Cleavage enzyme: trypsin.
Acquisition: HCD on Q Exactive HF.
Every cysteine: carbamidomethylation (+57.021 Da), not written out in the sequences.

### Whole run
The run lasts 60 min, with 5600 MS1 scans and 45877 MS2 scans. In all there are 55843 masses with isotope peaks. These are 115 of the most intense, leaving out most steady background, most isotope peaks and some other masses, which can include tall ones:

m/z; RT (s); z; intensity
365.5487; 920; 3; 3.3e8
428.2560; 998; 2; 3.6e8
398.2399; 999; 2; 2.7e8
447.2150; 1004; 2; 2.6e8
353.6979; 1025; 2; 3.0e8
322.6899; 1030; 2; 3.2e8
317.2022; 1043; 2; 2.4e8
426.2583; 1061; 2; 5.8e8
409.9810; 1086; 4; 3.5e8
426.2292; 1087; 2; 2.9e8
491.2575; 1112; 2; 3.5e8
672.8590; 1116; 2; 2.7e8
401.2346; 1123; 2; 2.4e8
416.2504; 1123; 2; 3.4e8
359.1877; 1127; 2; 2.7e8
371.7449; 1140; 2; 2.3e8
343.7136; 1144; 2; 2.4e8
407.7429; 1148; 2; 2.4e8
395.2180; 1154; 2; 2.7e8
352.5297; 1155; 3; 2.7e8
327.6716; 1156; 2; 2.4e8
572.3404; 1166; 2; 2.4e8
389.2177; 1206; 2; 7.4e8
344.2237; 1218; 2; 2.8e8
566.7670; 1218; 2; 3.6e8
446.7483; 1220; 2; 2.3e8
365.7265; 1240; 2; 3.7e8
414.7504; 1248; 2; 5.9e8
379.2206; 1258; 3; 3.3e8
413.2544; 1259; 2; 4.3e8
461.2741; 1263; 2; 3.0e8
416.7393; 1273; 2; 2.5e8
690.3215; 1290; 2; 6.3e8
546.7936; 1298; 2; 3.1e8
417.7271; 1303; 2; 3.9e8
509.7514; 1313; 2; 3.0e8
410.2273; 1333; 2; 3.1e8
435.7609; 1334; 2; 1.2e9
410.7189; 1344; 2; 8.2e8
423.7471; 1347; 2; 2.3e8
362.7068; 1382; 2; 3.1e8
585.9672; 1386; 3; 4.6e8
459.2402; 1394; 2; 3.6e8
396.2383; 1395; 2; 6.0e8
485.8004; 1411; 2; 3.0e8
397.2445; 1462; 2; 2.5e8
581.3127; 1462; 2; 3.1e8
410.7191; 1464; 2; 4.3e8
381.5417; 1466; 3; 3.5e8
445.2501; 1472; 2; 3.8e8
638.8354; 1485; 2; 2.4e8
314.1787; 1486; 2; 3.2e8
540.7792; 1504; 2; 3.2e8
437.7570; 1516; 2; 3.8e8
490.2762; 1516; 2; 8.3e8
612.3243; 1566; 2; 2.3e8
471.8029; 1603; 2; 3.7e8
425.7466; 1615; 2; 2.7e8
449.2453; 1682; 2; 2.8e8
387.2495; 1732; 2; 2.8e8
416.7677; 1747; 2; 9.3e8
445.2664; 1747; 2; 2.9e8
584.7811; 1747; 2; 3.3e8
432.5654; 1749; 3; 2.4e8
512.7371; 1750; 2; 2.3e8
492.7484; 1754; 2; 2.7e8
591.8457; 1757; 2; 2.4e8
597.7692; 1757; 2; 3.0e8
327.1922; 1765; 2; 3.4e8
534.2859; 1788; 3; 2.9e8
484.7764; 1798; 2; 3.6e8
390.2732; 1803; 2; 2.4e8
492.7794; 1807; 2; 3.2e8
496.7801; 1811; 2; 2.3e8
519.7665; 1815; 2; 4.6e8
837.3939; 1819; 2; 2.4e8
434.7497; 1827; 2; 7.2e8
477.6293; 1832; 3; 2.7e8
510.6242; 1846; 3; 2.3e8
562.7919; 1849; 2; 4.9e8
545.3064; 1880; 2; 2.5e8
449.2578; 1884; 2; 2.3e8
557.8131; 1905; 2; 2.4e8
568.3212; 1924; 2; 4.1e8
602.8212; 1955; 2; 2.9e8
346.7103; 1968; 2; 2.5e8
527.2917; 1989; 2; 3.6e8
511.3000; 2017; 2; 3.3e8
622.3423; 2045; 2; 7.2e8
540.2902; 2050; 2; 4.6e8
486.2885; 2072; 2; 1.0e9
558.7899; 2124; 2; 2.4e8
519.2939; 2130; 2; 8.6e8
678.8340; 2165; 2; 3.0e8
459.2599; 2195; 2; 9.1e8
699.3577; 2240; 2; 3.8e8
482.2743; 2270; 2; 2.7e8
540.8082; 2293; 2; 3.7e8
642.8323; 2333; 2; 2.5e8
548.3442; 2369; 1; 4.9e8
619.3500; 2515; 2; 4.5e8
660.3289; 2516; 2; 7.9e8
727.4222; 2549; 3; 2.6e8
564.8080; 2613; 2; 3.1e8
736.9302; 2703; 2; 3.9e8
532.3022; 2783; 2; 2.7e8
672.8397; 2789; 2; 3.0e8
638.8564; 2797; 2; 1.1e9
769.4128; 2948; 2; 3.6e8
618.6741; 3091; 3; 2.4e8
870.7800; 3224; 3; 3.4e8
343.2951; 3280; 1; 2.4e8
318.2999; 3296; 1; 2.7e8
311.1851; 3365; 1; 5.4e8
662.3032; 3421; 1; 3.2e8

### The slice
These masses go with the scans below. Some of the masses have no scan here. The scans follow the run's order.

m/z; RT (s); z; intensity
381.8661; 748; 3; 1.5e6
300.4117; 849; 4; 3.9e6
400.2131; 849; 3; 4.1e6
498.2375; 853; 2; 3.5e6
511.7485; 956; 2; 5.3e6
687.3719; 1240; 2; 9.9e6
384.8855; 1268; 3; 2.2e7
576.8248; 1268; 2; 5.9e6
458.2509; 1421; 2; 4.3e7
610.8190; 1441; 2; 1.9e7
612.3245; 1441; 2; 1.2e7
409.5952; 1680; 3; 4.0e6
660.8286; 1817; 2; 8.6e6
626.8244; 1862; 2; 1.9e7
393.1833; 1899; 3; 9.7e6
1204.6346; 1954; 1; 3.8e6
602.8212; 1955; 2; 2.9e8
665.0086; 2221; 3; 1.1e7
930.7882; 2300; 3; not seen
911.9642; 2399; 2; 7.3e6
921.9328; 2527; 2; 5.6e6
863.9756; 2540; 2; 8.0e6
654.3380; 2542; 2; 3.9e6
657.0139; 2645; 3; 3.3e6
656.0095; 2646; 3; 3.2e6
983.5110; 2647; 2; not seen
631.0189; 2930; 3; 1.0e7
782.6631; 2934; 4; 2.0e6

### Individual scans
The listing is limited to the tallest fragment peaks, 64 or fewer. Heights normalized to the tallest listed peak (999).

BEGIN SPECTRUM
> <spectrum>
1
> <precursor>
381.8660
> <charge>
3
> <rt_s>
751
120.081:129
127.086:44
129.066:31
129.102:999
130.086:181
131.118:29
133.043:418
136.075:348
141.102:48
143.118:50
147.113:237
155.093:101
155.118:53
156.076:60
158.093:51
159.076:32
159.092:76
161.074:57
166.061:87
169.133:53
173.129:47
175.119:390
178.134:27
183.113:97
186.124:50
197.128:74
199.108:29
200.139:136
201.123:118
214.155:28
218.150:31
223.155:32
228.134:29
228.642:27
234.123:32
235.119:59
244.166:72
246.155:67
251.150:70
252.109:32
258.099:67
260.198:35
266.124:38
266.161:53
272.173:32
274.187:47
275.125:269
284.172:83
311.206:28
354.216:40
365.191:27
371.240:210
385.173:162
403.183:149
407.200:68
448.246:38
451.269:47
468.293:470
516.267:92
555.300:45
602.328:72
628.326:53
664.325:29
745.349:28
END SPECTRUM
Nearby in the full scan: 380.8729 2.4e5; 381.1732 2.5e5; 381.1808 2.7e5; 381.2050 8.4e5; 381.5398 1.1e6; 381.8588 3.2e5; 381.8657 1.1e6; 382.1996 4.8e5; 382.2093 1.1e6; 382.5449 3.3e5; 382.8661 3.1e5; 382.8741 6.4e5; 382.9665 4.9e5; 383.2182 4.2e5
Proposed sequence: HHQLCPPVR (confident)
Annotation: 175.119 is y(1), 274.187 is y(2), 371.240 is y(3), 186.124 is y(3)^2, 468.293 is y(4), 628.326 is y(5), 275.125 is b(2), 403.183 is b(3), 516.267 is b(4), 158.093 is y(1)-NH3, 354.216 is y(3)-NH3, 451.269 is y(4)-NH3, 385.173 is b(3)-H2O, 133.043 is immonium C(cam)

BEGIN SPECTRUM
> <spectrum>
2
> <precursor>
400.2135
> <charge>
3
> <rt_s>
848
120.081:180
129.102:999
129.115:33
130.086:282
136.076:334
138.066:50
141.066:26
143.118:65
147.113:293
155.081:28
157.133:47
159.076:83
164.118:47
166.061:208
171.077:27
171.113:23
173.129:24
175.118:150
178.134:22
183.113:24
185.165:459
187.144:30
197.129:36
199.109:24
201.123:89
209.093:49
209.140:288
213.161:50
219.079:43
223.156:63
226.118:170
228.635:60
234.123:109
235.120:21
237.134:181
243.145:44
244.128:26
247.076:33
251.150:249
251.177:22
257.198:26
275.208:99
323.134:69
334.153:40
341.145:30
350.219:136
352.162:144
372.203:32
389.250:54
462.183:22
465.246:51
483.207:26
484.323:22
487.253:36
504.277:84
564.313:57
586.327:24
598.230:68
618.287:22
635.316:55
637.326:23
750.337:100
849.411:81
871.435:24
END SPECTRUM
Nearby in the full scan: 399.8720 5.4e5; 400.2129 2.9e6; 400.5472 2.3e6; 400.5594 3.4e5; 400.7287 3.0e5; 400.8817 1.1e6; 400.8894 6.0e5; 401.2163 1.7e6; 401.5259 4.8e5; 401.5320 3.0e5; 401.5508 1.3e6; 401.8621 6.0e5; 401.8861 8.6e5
Proposed sequence: VIHVDMDNKK (confident)
Annotation: 147.113 is y(1), 275.208 is y(2), 389.250 is y(3), 504.277 is y(4), 635.316 is y(5), 750.337 is y(6), 849.411 is y(7), 213.161 is b(2), 350.219 is b(3), 564.313 is b(5), 129.102 is y(1)-H2O, 130.086 is y(1)-NH3, 257.198 is y(2)-H2O, 487.253 is y(4)-NH3, 244.128 is y(4)-NH3^2, 618.287 is y(5)-NH3, 185.165 is a(2), 352.162 is HVD internal, 465.246 is IHVD internal

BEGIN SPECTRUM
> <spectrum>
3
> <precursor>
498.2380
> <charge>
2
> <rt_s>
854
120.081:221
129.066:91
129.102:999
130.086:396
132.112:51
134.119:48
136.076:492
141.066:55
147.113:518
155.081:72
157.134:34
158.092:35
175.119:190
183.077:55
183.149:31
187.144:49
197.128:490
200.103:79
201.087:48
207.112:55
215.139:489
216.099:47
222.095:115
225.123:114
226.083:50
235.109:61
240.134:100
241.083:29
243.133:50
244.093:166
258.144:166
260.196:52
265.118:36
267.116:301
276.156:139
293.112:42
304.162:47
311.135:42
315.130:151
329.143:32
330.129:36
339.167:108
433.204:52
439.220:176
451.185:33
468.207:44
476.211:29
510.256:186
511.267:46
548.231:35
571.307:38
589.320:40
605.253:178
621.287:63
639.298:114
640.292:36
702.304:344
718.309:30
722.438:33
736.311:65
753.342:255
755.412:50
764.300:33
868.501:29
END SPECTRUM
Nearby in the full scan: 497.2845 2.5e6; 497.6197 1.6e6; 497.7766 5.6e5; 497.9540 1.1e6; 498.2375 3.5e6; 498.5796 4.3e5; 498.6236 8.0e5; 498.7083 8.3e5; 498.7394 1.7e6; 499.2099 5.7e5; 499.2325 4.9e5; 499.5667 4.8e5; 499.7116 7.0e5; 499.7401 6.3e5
Proposed sequence: ELNEAYEK (confident)
Annotation: 147.113 is y(1), 276.156 is y(2), 439.220 is y(3), 510.256 is y(4), 639.298 is y(5), 753.342 is y(6), 243.133 is b(2), 129.102 is y(1)-H2O, 130.086 is y(1)-NH3, 258.144 is y(2)-H2O, 621.287 is y(5)-H2O, 736.311 is y(6)-NH3, 225.123 is b(2)-H2O, 339.167 is b(3)-H2O, 468.207 is b(4)-H2O, 702.304 is b(6)-H2O, 215.139 is a(2), 183.077 is EA-H2O internal, 201.087 is EA internal, 207.112 is AY-CO internal, 216.099 is NE-CO internal, 226.083 is NE-H2O internal, 235.109 is AY internal, 244.093 is NE internal, 265.118 is YE-CO internal, 293.112 is YE internal, 315.130 is NEA internal, 136.076 is immonium Y

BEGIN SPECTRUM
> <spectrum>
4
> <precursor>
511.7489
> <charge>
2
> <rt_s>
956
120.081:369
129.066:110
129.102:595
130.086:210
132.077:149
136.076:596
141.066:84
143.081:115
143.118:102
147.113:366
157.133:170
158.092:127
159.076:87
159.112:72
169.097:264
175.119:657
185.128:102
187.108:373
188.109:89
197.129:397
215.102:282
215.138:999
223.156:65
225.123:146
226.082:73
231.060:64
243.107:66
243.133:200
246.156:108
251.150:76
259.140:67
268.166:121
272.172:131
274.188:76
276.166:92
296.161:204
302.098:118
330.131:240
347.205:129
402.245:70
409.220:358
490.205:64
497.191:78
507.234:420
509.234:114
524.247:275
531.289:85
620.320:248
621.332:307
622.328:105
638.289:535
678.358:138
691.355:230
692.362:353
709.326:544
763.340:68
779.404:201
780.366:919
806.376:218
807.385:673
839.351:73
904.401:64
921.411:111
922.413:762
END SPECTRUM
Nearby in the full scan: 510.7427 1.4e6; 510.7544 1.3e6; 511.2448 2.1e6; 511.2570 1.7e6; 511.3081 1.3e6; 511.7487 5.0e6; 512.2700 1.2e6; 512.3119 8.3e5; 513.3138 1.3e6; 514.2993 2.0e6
Proposed sequence: ELAANDYAR (confident)
Annotation: 175.119 is y(1), 246.156 is y(2), 409.220 is y(3), 524.247 is y(4), 638.289 is y(5), 709.326 is y(6), 780.366 is y(7), 243.133 is b(2), 158.092 is y(1)-NH3, 763.340 is y(7)-NH3, 225.123 is b(2)-H2O, 296.161 is b(3)-H2O, 215.138 is a(2), 136.076 is immonium Y
Looks chimeric with: VDDALCATR/2 at m/z 510.74, with 215.102 is b(2), 276.166 is y(2), 330.131 is b(3), 347.205 is y(3), 507.234 is y(4), 620.320 is y(5), 691.355 is y(6), 921.411 is y(8)

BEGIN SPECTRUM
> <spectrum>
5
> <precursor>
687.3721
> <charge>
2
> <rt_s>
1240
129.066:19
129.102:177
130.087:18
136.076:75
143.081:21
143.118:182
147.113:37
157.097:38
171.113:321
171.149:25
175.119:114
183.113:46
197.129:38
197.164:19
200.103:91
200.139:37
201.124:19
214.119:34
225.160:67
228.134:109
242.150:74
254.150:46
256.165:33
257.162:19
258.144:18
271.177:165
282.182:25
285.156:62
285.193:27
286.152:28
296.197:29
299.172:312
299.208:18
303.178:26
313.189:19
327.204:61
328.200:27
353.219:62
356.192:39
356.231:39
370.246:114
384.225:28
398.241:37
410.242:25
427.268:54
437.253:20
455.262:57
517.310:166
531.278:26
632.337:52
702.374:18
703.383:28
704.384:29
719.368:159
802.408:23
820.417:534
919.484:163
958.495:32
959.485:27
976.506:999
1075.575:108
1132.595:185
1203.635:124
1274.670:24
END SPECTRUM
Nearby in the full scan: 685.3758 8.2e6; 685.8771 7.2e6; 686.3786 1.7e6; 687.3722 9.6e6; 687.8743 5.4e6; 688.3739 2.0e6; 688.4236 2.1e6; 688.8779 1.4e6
Proposed sequence: VAAGVGVTSDTLQR (confident)
Annotation: 175.119 is y(1), 303.178 is y(2), 517.310 is y(4), 632.337 is y(5), 719.368 is y(6), 820.417 is y(7), 919.484 is y(8), 976.506 is y(9), 1075.575 is y(10), 1132.595 is y(11), 1203.635 is y(12), 1274.670 is y(13), 171.113 is b(2), 242.150 is b(3), 299.172 is b(4), 398.241 is b(5), 455.262 is b(6), 286.152 is y(2)-NH3, 802.408 is y(7)-H2O, 959.485 is y(9)-NH3, 437.253 is b(6)-H2O, 143.118 is a(2), 271.177 is a(4), 370.246 is a(5), 427.268 is a(6), 129.066 is AG internal, 129.102 is GV-CO internal, 143.081 is AA internal, 157.097 is GV internal, 183.113 is VT-H2O internal, 200.103 is AAG internal, 201.124 is VT internal, 214.119 is GVG internal, 228.134 is AGV internal, 256.165 is VGV internal, 258.144 is GVT internal, 285.156 is AGVG internal, 313.189 is GVGV internal

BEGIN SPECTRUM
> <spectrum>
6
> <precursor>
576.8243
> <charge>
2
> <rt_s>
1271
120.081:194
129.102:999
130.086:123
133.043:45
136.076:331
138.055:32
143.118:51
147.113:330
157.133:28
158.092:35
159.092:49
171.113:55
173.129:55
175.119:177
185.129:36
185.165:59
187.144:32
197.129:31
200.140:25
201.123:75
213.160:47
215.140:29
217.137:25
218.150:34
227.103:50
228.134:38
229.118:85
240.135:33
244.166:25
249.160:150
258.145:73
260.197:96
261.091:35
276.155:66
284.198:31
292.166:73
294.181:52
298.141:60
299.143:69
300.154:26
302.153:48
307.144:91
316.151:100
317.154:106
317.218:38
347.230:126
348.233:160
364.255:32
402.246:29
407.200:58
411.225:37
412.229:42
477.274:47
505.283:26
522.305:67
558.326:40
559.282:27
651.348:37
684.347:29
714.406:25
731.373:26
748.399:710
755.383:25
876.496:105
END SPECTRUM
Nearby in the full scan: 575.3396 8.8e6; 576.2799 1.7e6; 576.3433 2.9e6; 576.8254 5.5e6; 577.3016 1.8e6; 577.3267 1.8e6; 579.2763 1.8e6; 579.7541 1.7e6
Proposed sequence: LYKPEIAYR (fairly confident)
Annotation: 175.119 is y(1), 522.305 is y(4), 651.348 is y(5), 748.399 is y(6), 876.496 is y(7), 158.092 is y(1)-NH3, 505.283 is y(4)-NH3, 731.373 is y(6)-NH3, 249.160 is a(2), 411.225 is PEIA internal, 136.076 is immonium Y

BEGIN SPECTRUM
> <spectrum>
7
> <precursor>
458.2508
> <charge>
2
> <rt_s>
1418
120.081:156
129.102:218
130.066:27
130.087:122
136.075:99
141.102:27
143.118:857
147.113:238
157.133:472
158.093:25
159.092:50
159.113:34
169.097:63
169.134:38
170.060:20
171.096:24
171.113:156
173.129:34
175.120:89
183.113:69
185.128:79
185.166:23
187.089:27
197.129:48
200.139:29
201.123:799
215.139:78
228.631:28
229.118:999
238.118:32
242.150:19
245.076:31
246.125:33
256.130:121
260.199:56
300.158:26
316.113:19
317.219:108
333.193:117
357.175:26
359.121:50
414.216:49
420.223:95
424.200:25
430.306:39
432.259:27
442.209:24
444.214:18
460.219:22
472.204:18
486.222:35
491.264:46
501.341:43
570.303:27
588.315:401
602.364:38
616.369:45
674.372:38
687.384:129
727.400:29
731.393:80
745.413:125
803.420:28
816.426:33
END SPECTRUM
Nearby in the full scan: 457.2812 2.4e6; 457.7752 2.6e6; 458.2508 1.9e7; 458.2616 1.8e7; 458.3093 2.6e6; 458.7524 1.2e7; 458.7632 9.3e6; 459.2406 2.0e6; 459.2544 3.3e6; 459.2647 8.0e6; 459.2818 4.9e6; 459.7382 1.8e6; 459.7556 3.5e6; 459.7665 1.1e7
Proposed sequence: VEVPASWK (confident)
Annotation: 147.113 is y(1), 333.193 is y(2), 420.223 is y(3), 491.264 is y(4), 588.315 is y(5), 687.384 is y(6), 816.426 is y(7), 229.118 is b(2), 129.102 is y(1)-H2O, 130.087 is y(1)-NH3, 570.303 is y(5)-H2O, 201.123 is a(2), 141.102 is PA-CO internal, 169.097 is PA internal, 169.134 is VP-CO internal, 197.129 is VP internal, 238.118 is PAS-H2O internal, 256.130 is PAS internal, 442.209 is PASW internal, 159.092 is immonium W
Looks chimeric with: AVEDALGIK/2 at m/z 458.26, with 171.113 is b(2), 260.199 is y(2), 300.158 is b(3), 317.219 is y(3), 430.306 is y(4), 486.222 is b(5), 501.341 is y(5), 616.369 is y(6), 745.413 is y(7)

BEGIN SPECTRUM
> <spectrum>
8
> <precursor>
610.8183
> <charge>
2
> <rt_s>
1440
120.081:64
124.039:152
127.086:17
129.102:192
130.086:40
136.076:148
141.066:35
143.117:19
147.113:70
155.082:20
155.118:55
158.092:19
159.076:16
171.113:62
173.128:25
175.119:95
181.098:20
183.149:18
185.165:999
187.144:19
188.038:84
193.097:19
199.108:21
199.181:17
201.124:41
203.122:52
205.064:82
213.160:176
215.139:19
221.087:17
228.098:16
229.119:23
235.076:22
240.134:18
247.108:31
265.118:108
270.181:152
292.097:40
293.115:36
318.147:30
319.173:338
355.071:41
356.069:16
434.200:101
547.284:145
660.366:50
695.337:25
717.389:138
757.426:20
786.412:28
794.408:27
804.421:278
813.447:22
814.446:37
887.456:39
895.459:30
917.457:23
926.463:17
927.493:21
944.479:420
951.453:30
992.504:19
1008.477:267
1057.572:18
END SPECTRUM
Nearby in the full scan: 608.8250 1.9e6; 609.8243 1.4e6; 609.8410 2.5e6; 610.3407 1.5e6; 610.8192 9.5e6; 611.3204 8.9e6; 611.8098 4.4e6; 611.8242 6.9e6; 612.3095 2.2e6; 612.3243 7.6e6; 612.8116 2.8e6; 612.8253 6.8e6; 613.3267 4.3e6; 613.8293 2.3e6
Proposed sequence: VIGM[Oxidation]SGLLDGSR (confident)
Annotation: 175.119 is y(1), 319.173 is y(3), 434.200 is y(4), 547.284 is y(5), 660.366 is y(6), 717.389 is y(7), 804.421 is y(8), 951.453 is y(9), 1008.477 is y(10), 213.160 is b(2), 270.181 is b(3), 158.092 is y(1)-NH3, 786.412 is y(8)-H2O, 887.456 is y(9)-CH4SO, 944.479 is y(10)-CH4SO, 185.165 is a(2), 143.117 is IG-CO internal, 171.113 is IG internal, 201.124 is LD-CO internal, 205.064 is GM[Oxidation] internal, 229.119 is LD internal, 235.076 is M[Oxidation]S internal, 292.097 is GM[Oxidation]S internal, 318.147 is IGM[Oxidation] internal

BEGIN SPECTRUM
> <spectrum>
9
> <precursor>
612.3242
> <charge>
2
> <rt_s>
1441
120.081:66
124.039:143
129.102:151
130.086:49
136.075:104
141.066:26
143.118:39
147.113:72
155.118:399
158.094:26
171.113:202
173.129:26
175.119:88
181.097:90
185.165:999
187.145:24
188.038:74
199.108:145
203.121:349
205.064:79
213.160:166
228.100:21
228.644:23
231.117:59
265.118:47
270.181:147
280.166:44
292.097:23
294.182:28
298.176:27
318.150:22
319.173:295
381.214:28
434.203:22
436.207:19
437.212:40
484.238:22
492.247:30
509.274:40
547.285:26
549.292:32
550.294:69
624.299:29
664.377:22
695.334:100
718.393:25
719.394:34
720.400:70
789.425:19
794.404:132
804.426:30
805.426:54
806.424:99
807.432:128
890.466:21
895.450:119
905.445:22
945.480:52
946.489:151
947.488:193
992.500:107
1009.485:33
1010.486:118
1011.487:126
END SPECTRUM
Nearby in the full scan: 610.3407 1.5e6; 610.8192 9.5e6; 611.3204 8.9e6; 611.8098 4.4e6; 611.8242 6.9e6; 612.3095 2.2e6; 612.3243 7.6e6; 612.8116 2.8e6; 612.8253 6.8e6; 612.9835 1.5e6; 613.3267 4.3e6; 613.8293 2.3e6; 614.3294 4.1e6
Proposed sequence: VIGM[Oxidation]SGLLDGSR as its M+3 isotope (confident)
Annotation: 175.119 is y(1), 319.173 is y(3), 434.203 is y(4), 547.285 is y(5), 804.426 is y(8), 213.160 is b(2), 270.181 is b(3), 158.094 is y(1)-NH3, 185.165 is a(2), 292.097 is GM[Oxidation]S internal, 318.150 is IGM[Oxidation] internal, 805.426 is y(8) M+1, 806.424 is y(8) M+2, 807.432 is y(8) M+3

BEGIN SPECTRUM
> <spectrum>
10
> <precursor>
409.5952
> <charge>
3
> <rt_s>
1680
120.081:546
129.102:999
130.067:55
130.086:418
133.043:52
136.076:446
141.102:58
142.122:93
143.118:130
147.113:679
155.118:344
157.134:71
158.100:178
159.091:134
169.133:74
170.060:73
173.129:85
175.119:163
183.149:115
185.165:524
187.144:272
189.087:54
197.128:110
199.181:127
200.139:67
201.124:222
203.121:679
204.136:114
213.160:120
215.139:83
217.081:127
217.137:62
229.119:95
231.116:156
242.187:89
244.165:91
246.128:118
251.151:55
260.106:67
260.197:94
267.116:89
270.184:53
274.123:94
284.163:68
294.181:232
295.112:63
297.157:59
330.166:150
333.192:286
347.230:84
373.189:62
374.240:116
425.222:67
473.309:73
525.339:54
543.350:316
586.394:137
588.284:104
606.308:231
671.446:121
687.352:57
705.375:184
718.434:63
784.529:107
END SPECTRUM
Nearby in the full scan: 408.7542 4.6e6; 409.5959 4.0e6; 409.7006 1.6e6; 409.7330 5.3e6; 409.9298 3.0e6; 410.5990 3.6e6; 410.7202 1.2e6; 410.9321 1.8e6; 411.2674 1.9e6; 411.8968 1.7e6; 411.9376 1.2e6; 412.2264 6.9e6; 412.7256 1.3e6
Proposed sequence: ITDILKPVSIK (confident)
Annotation: 147.113 is y(1), 260.197 is y(2), 347.230 is y(3), 543.350 is y(5), 671.446 is y(6), 784.529 is y(7), 215.139 is b(2), 330.166 is b(3), 129.102 is y(1)-H2O, 130.086 is y(1)-NH3, 242.187 is y(2)-H2O, 525.339 is y(5)-H2O, 197.128 is b(2)-H2O, 187.144 is a(2), 284.163 is PVS internal

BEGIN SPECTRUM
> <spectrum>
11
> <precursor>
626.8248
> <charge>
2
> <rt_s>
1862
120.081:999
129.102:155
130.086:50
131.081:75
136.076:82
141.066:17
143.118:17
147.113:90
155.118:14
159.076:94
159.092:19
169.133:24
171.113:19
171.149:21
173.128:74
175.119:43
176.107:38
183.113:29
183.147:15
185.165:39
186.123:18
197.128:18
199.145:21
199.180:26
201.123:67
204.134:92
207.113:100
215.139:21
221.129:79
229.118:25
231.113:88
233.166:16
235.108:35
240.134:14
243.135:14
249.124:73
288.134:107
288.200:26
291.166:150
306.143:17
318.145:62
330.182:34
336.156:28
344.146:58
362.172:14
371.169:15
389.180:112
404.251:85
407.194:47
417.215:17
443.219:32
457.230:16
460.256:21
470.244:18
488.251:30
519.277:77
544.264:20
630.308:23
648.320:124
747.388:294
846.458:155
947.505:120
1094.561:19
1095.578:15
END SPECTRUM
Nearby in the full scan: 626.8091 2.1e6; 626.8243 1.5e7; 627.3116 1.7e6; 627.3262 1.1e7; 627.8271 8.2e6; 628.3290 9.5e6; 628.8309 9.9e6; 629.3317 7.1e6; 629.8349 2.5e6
Proposed sequence: ASFTVVEDLSGK (confident)
Annotation: 147.113 is y(1), 204.134 is y(2), 291.166 is y(3), 404.251 is y(4), 519.277 is y(5), 648.320 is y(6), 747.388 is y(7), 846.458 is y(8), 947.505 is y(9), 159.076 is b(2), 306.143 is b(3), 407.194 is b(4), 129.102 is y(1)-H2O, 130.086 is y(1)-NH3, 186.123 is y(2)-H2O, 630.308 is y(6)-H2O, 141.066 is b(2)-H2O, 288.134 is b(3)-H2O, 389.180 is b(4)-H2O, 488.251 is b(5)-H2O, 131.081 is a(2), 171.149 is VV-CO internal, 173.128 is TV-CO internal, 183.113 is TV-H2O internal, 199.145 is VV internal, 201.123 is TV internal, 207.113 is SF-CO internal, 221.129 is FT-CO internal, 229.118 is VE internal, 231.113 is FT-H2O internal, 235.108 is SF internal, 249.124 is FT internal, 318.145 is SFT-H2O internal, 336.156 is SFT internal, 344.146 is VED internal, 457.230 is VEDL internal, 120.081 is immonium F

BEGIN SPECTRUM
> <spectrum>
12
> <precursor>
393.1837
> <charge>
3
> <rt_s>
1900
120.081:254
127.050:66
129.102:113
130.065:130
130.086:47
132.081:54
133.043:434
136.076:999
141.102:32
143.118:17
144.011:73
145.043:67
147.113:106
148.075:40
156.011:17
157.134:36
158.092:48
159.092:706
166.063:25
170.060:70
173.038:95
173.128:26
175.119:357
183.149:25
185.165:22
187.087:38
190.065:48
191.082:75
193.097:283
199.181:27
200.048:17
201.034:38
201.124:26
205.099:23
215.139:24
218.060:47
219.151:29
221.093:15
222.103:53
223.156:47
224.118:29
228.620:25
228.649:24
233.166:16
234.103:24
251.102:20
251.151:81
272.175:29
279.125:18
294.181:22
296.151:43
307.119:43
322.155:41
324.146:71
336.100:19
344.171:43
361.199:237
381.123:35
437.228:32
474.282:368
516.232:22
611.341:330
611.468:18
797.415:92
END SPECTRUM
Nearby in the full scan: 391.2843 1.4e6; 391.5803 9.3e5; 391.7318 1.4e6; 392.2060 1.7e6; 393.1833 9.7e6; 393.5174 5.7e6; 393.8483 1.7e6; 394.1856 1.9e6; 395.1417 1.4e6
Proposed sequence: CGYWHLWR (confident)
Annotation: 175.119 is y(1), 361.199 is y(2), 474.282 is y(3), 611.341 is y(4), 797.415 is y(5), 218.060 is b(2), 381.123 is b(3), 158.092 is y(1)-NH3, 344.171 is y(2)-NH3, 200.048 is b(2)-H2O, 133.043 is a(1), 190.065 is a(2), 193.097 is GY-CO internal, 221.093 is GY internal, 223.156 is HL-CO internal, 251.151 is HL internal, 296.151 is WH-CO internal, 324.146 is WH internal, 437.228 is WHL internal, 136.076 is immonium Y, 159.092 is immonium W

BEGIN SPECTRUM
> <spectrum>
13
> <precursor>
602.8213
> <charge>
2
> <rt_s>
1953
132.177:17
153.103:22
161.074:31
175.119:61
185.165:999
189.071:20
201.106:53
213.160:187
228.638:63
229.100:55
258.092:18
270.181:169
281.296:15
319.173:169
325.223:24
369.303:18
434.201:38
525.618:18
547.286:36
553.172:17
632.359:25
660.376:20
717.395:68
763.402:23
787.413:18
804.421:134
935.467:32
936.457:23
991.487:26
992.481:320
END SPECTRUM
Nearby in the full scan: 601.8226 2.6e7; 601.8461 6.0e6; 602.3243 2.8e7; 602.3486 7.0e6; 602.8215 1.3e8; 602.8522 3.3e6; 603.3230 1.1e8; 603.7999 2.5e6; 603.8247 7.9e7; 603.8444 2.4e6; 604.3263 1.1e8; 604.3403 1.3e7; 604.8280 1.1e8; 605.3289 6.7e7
Against scan 8, the neutral mass is about 15.99 Da lighter. Recurring here: scan 8's b(3), y(1), y(3), y(4), y(5), y(6), y(7) and y(8). Shifted by that mass: scan 8's y(9) to 935.467, y(10) to 992.481.
Proposed sequence: VIGMSGLLDGSR (confident)
Annotation: 175.119 is y(1), 319.173 is y(3), 434.201 is y(4), 547.286 is y(5), 660.376 is y(6), 717.395 is y(7), 804.421 is y(8), 935.467 is y(9), 992.481 is y(10), 213.160 is b(2), 270.181 is b(3), 185.165 is a(2), 161.074 is GM-CO internal, 189.071 is GM internal

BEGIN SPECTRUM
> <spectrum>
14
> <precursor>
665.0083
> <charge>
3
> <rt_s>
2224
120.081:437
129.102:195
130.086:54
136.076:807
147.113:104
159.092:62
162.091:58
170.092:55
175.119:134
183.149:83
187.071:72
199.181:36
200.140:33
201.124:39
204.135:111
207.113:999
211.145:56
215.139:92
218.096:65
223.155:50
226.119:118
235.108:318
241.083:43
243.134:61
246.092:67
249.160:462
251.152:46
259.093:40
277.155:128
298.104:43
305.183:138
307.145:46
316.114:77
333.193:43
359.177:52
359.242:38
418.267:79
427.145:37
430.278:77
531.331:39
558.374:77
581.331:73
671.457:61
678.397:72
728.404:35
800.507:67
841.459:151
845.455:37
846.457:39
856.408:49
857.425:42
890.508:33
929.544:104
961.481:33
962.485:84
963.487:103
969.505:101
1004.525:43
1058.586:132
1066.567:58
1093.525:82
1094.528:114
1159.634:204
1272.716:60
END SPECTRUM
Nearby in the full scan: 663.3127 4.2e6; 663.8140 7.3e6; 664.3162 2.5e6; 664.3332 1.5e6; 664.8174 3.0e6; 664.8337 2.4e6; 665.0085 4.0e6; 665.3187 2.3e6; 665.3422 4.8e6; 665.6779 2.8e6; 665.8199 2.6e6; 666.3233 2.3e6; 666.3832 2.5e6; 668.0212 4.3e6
Proposed sequence: YLEGEELTEEEIKAALR (tentative); YLEGEELTEEEIKAAIR (tentative)
Annotation (top candidate): 175.119 is y(1), 359.242 is y(3), 430.278 is y(4), 558.374 is y(5), 671.457 is y(6), 800.507 is y(7), 929.544 is y(8), 1058.586 is y(9), 1159.634 is y(10), 1272.716 is y(11), 277.155 is b(2), 249.160 is a(2), 298.104 is EGE-H2O internal, 316.114 is EGE internal, 136.076 is immonium Y

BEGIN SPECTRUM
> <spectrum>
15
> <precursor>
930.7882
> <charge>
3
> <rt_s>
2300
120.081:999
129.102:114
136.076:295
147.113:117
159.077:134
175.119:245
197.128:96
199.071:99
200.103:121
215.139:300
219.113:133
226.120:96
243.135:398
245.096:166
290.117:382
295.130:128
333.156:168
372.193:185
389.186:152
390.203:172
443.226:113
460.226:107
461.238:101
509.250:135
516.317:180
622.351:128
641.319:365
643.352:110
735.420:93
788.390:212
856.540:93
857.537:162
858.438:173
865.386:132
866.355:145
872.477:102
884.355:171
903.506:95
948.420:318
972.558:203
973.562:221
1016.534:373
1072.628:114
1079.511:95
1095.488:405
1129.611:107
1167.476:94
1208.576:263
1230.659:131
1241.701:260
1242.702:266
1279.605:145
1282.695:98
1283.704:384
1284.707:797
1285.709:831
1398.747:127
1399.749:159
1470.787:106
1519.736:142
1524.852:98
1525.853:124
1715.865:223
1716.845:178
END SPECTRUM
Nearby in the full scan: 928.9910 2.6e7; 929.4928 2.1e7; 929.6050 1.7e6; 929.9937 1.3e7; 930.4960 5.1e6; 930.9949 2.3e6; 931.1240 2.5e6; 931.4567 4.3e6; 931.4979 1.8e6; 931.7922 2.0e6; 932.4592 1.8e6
Proposed sequence: SAMVAQLDGTTPVCETIGSHLLNYGR (confident)
Annotation: 175.119 is y(1), 509.250 is y(4), 735.420 is y(6), 872.477 is y(7), 1016.534 is y(9), 1129.611 is y(10), 1230.659 is y(11), 1519.736 is y(13), 1715.865 is y(15), 858.438 is y(15)^2, 159.077 is b(2), 290.117 is b(3), 389.186 is b(4), 460.226 is b(5), 136.076 is immonium Y

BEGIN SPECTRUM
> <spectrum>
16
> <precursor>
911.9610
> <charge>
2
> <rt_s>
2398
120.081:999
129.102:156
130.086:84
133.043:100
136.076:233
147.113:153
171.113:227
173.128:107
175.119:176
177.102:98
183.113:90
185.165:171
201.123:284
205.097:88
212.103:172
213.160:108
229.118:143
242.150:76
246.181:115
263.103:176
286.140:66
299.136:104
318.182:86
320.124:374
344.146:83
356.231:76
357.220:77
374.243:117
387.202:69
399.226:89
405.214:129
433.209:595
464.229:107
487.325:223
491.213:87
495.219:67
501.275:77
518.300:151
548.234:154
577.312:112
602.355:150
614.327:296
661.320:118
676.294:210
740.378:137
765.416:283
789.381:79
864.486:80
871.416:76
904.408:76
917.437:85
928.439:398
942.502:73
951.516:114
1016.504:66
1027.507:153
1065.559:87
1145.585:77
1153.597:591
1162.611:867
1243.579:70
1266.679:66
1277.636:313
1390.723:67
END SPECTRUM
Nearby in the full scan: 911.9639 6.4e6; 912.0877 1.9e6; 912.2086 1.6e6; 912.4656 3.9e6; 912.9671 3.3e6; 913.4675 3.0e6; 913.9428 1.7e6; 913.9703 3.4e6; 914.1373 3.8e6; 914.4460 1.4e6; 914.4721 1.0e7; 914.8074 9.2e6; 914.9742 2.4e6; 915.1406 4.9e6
Proposed sequence: IGFDIDPNSVYDIQVK (confident)
Annotation: 147.113 is y(1), 246.181 is y(2), 374.243 is y(3), 487.325 is y(4), 602.355 is y(5), 765.416 is y(6), 864.486 is y(7), 951.516 is y(8), 1065.559 is y(9), 1162.611 is y(10), 1277.636 is y(11), 1390.723 is y(12), 171.113 is b(2), 318.182 is b(3), 433.209 is b(4), 661.320 is b(6), 129.102 is y(1)-H2O, 130.086 is y(1)-NH3, 356.231 is y(3)-H2O, 1145.585 is y(10)-NH3, 405.214 is a(4), 177.102 is GF-CO internal, 205.097 is GF internal, 212.103 is PN internal, 229.118 is DI internal, 242.150 is IQ internal, 263.103 is FD internal, 299.136 is PNS internal, 320.124 is GFD internal, 344.146 is DID internal, 491.213 is FDID internal, 676.294 is PNSVYD internal, 120.081 is immonium F, 136.076 is immonium Y
Looks chimeric with: SLESM[Oxidation]VTFNLGSSVIPNSQIPNVER/3 at m/z 912.13, with 175.119 is y(1), 201.123 is b(2), 614.327 is y(5), 942.502 is y(8), 1153.597 is y(10), 1266.679 is y(11)

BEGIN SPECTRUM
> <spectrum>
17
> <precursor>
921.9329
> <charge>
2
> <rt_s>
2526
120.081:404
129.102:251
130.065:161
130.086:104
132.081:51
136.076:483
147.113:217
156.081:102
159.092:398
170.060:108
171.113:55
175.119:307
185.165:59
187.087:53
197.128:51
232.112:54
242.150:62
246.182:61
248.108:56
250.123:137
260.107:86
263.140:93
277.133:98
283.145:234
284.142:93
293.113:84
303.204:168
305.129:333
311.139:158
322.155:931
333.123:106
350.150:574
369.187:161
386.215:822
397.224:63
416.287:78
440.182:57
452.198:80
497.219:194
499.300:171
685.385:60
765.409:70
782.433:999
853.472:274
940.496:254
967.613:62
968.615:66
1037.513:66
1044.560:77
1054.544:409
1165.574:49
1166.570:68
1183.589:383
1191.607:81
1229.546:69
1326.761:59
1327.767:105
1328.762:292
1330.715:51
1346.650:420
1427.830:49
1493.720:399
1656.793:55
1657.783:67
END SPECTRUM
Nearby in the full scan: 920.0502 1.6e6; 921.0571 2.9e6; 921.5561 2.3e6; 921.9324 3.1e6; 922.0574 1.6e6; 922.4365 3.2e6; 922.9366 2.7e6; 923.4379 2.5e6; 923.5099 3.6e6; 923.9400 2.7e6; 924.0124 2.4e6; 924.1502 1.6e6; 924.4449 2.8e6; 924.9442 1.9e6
Proposed sequence: WYFYENSAPWLPNR (confident)
Annotation: 175.119 is y(1), 386.215 is y(3), 499.300 is y(4), 685.385 is y(5), 782.433 is y(6), 853.472 is y(7), 940.496 is y(8), 1054.544 is y(9), 1183.589 is y(10), 1346.650 is y(11), 1493.720 is y(12), 1656.793 is y(13), 350.150 is b(2), 497.219 is b(3), 369.187 is y(3)-NH3, 765.409 is y(6)-NH3, 1037.513 is y(9)-NH3, 1165.574 is y(10)-H2O, 1166.570 is y(10)-NH3, 322.155 is a(2), 283.145 is YF-CO internal, 284.142 is PW internal, 293.113 is YE internal, 311.139 is YF internal, 397.224 is PWL internal, 440.182 is FYE internal, 120.081 is immonium F, 136.076 is immonium Y, 159.092 is immonium W, 1657.783 is y(13) M+1

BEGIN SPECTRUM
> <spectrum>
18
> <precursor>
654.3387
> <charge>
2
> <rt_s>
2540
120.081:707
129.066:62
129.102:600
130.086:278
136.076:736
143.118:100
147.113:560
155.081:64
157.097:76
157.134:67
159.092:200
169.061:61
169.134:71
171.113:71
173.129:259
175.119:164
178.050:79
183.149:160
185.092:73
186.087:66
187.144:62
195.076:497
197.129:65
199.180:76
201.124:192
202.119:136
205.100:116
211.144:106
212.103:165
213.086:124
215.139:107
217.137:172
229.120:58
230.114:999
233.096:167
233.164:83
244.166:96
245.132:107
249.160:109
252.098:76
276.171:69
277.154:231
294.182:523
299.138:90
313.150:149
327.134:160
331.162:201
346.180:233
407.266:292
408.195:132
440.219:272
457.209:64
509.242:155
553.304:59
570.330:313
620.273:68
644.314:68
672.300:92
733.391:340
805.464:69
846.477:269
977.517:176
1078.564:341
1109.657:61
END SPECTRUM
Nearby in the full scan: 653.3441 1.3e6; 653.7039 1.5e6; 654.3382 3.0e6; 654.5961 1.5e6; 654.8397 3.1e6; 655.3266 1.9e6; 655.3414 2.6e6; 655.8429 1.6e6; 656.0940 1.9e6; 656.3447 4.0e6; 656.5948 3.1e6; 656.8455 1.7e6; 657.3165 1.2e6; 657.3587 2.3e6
Proposed sequence: TQTMLYYLFK (confident)
Annotation: 147.113 is y(1), 294.182 is y(2), 407.266 is y(3), 570.330 is y(4), 733.391 is y(5), 846.477 is y(6), 977.517 is y(7), 1078.564 is y(8), 230.114 is b(2), 331.162 is b(3), 129.102 is y(1)-H2O, 130.086 is y(1)-NH3, 276.171 is y(2)-H2O, 277.154 is y(2)-NH3, 553.304 is y(4)-NH3, 212.103 is b(2)-H2O, 213.086 is b(2)-NH3, 313.150 is b(3)-H2O, 202.119 is a(2), 205.100 is TM-CO internal, 217.137 is ML-CO internal, 233.096 is TM internal, 245.132 is ML internal, 299.138 is YY-CO internal, 327.134 is YY internal, 346.180 is TML internal, 408.195 is MLY internal, 440.219 is LYY internal, 509.242 is TMLY internal, 120.081 is immonium F, 136.076 is immonium Y

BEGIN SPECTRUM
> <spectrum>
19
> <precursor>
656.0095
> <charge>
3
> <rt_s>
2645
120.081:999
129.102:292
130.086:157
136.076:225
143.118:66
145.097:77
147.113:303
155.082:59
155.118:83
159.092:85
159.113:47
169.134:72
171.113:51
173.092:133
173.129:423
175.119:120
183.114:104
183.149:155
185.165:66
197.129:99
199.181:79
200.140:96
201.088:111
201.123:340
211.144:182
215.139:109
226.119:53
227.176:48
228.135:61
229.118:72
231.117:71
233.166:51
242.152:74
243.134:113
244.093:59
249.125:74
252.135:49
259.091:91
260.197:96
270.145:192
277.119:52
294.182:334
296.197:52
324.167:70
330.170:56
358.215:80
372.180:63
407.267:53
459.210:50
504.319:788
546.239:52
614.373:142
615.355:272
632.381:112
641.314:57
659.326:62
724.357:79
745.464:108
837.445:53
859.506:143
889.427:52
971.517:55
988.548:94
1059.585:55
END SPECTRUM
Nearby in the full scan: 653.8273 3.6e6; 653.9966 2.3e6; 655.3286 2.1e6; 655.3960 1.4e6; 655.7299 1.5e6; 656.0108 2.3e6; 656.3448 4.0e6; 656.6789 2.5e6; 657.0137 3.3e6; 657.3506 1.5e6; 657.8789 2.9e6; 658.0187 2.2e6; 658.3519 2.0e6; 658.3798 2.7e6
Proposed sequence: LSSIEEFTAENIQPLFK (confident)
Annotation: 147.113 is y(1), 294.182 is y(2), 407.267 is y(3), 504.319 is y(4), 632.381 is y(5), 745.464 is y(6), 859.506 is y(7), 988.548 is y(8), 1059.585 is y(9), 201.123 is b(2), 659.326 is b(6), 129.102 is y(1)-H2O, 130.086 is y(1)-NH3, 615.355 is y(5)-NH3, 971.517 is y(8)-NH3, 183.114 is b(2)-H2O, 270.145 is b(3)-H2O, 641.314 is b(6)-H2O, 889.427 is b(8)-H2O, 173.129 is a(2), 145.097 is TA-CO internal, 155.082 is TA-H2O internal, 173.092 is TA internal, 183.149 is PL-CO internal, 200.140 is NI-CO internal, 201.088 is AE internal, 211.144 is PL internal, 215.139 is IE-CO internal, 226.119 is QP internal, 228.135 is NI internal, 242.152 is IQ internal, 243.134 is IE internal, 244.093 is EN internal, 249.125 is FT internal, 259.091 is EE internal, 277.119 is EF internal, 358.215 is PLF internal, 372.180 is IEE internal, 459.210 is SIEE internal, 120.081 is immonium F

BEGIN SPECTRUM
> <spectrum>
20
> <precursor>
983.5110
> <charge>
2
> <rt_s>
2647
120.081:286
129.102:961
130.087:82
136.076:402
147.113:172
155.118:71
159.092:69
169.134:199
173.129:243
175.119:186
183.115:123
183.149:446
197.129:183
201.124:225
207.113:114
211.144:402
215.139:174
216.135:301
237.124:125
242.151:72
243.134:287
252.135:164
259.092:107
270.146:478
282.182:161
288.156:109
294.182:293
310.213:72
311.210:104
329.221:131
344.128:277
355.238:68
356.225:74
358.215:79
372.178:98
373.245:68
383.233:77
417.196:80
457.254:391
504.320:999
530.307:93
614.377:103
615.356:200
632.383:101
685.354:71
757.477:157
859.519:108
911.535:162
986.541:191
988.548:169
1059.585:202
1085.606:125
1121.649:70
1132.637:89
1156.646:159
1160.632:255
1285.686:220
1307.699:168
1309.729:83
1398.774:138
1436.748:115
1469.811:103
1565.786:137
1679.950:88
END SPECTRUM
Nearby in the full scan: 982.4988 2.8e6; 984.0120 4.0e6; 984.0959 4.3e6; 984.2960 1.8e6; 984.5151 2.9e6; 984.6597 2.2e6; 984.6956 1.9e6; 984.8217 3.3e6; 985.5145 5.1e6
The same neutral mass as scan 19, at another charge and at about the same time. Shared peaks include that scan's b(2), y(1), y(2), y(4), y(5), y(8) and y(9).
Proposed sequence: LSSIEEFTAENIQPLFK (confident)
Annotation: 147.113 is y(1), 294.182 is y(2), 504.320 is y(4), 632.383 is y(5), 988.548 is y(8), 1059.585 is y(9), 1160.632 is y(10), 1307.699 is y(11), 1436.748 is y(12), 1565.786 is y(13), 201.124 is b(2), 288.156 is b(3), 129.102 is y(1)-H2O, 130.087 is y(1)-NH3, 615.356 is y(5)-NH3, 183.115 is b(2)-H2O, 270.146 is b(3)-H2O, 383.233 is b(4)-H2O, 173.129 is a(2), 358.215 is PLF internal, 372.178 is IEE internal, 417.196 is SSIE internal, 120.081 is immonium F

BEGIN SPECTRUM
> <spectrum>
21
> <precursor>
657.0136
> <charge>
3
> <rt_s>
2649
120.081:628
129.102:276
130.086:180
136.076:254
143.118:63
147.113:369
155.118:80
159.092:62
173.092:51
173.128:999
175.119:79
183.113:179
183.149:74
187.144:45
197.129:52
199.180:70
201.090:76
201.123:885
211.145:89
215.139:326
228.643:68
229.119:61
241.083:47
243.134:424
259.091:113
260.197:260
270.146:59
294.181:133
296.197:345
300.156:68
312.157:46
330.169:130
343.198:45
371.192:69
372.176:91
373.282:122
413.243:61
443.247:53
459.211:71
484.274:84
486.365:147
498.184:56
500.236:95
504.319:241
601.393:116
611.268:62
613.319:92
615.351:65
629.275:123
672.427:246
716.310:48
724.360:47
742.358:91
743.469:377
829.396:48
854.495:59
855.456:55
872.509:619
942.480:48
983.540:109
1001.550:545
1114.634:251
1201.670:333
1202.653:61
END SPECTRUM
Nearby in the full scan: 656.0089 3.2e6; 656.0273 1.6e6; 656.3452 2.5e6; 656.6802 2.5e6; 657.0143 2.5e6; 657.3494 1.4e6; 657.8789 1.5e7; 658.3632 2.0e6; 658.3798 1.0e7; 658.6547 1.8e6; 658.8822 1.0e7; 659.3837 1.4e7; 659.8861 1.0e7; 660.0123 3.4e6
Proposed sequence: LSSIEEFTAENIQPLFK as its M+3 isotope (fairly confident)
Annotation: 147.113 is y(1), 294.181 is y(2), 504.319 is y(4), 201.123 is b(2), 129.102 is y(1)-H2O, 130.086 is y(1)-NH3, 615.351 is y(5)-NH3, 183.113 is b(2)-H2O, 270.146 is b(3)-H2O, 173.128 is a(2), 312.157 is SIE-H2O internal, 330.169 is SIE internal, 372.176 is IEE internal, 459.211 is SIEE internal, 120.081 is immonium F

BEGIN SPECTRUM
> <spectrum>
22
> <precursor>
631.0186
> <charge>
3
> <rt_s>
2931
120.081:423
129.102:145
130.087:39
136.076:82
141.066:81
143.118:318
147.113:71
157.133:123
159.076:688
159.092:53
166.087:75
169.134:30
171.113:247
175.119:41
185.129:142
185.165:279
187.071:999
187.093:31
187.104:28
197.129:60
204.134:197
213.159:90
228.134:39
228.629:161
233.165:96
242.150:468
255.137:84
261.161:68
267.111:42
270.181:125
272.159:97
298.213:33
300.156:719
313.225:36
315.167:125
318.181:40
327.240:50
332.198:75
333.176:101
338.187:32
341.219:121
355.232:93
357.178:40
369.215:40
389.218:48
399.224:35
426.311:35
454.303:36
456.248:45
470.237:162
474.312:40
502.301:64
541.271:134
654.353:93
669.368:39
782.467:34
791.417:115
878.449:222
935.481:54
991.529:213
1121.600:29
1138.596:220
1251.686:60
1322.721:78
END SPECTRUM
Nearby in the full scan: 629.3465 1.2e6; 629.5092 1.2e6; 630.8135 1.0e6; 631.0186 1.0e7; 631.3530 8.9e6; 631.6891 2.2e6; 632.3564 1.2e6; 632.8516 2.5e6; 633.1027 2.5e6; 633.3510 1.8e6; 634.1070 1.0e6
Proposed sequence: DALVGIALFLSHLAHEGK (confident)
Annotation: 147.113 is y(1), 204.134 is y(2), 333.176 is y(3), 470.237 is y(4), 541.271 is y(5), 654.353 is y(6), 791.417 is y(7), 878.449 is y(8), 991.529 is y(9), 1138.596 is y(10), 1251.686 is y(11), 1322.721 is y(12), 187.071 is b(2), 300.156 is b(3), 399.224 is b(4), 456.248 is b(5), 129.102 is y(1)-H2O, 130.087 is y(1)-NH3, 315.167 is y(3)-H2O, 159.076 is a(2), 272.159 is a(3), 143.118 is GI-CO internal, 157.133 is AL-CO internal, 171.113 is GI internal, 185.129 is AL internal, 185.165 is LV-CO internal, 213.159 is LV internal, 233.165 is LF-CO internal, 242.150 is GIA internal, 261.161 is LF internal, 267.111 is HE internal, 270.181 is LVG internal, 298.213 is IAL internal, 332.198 is ALF internal, 341.219 is ALVG internal, 355.232 is GIAL internal, 120.081 is immonium F

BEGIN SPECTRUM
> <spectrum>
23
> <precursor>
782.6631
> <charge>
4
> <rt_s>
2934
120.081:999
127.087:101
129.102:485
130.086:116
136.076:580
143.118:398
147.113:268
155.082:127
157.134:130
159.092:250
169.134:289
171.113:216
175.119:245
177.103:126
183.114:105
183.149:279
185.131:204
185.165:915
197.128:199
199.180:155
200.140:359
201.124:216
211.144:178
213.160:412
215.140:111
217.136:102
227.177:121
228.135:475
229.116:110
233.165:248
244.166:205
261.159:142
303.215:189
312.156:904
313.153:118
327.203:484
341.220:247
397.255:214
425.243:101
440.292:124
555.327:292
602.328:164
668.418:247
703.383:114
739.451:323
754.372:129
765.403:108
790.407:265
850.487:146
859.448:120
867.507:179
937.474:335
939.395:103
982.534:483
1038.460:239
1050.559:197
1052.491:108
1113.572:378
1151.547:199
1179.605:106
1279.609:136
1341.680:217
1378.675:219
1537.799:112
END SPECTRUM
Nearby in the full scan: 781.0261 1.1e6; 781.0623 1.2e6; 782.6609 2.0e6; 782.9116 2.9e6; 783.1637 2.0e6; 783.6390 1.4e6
Proposed sequence: VLNLLWNLAHSDDVPVDIMDQALSAHIK (fairly confident)
Annotation: 147.113 is y(1), 397.255 is y(3), 555.327 is y(5), 668.418 is y(6), 867.507 is y(8), 982.534 is y(9), 1113.572 is y(10), 1341.680 is y(12), 1537.799 is y(14), 213.160 is b(2), 327.203 is b(3), 440.292 is b(4), 739.451 is b(6), 129.102 is y(1)-H2O, 130.086 is y(1)-NH3, 850.487 is y(8)-NH3, 1279.609 is y(23)-NH3^2, 185.165 is a(2), 312.156 is DVP internal, 341.220 is LNL internal, 425.243 is PVDI internal, 159.092 is immonium W

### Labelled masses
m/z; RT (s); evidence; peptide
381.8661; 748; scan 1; HHQLCPPVR
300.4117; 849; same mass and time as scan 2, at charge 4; VIHVDMDNKK
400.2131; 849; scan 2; VIHVDMDNKK
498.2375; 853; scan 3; ELNEAYEK
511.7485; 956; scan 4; ELAANDYAR
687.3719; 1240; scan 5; VAAGVGVTSDTLQR
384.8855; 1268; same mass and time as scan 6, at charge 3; LYKPEIAYR
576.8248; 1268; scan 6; LYKPEIAYR
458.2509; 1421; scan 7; VEVPASWK
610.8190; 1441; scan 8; VIGM[Oxidation]SGLLDGSR
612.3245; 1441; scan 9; VIGM[Oxidation]SGLLDGSR as its M+3 isotope
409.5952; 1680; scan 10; ITDILKPVSIK
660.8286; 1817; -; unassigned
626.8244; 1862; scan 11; ASFTVVEDLSGK
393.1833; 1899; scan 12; CGYWHLWR
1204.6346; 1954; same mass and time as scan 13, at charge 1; VIGMSGLLDGSR
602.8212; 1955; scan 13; VIGMSGLLDGSR
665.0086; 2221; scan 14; YLEGEELTEEEIKAALR (I or L uncertain)
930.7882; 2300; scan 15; SAMVAQLDGTTPVCETIGSHLLNYGR
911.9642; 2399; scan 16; IGFDIDPNSVYDIQVK
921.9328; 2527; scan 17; WYFYENSAPWLPNR
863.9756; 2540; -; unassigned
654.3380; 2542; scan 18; TQTMLYYLFK
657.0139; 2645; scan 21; LSSIEEFTAENIQPLFK as its M+3 isotope
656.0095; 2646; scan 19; LSSIEEFTAENIQPLFK
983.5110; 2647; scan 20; LSSIEEFTAENIQPLFK
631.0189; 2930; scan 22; DALVGIALFLSHLAHEGK
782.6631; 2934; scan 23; VLNLLWNLAHSDDVPVDIMDQALSAHIK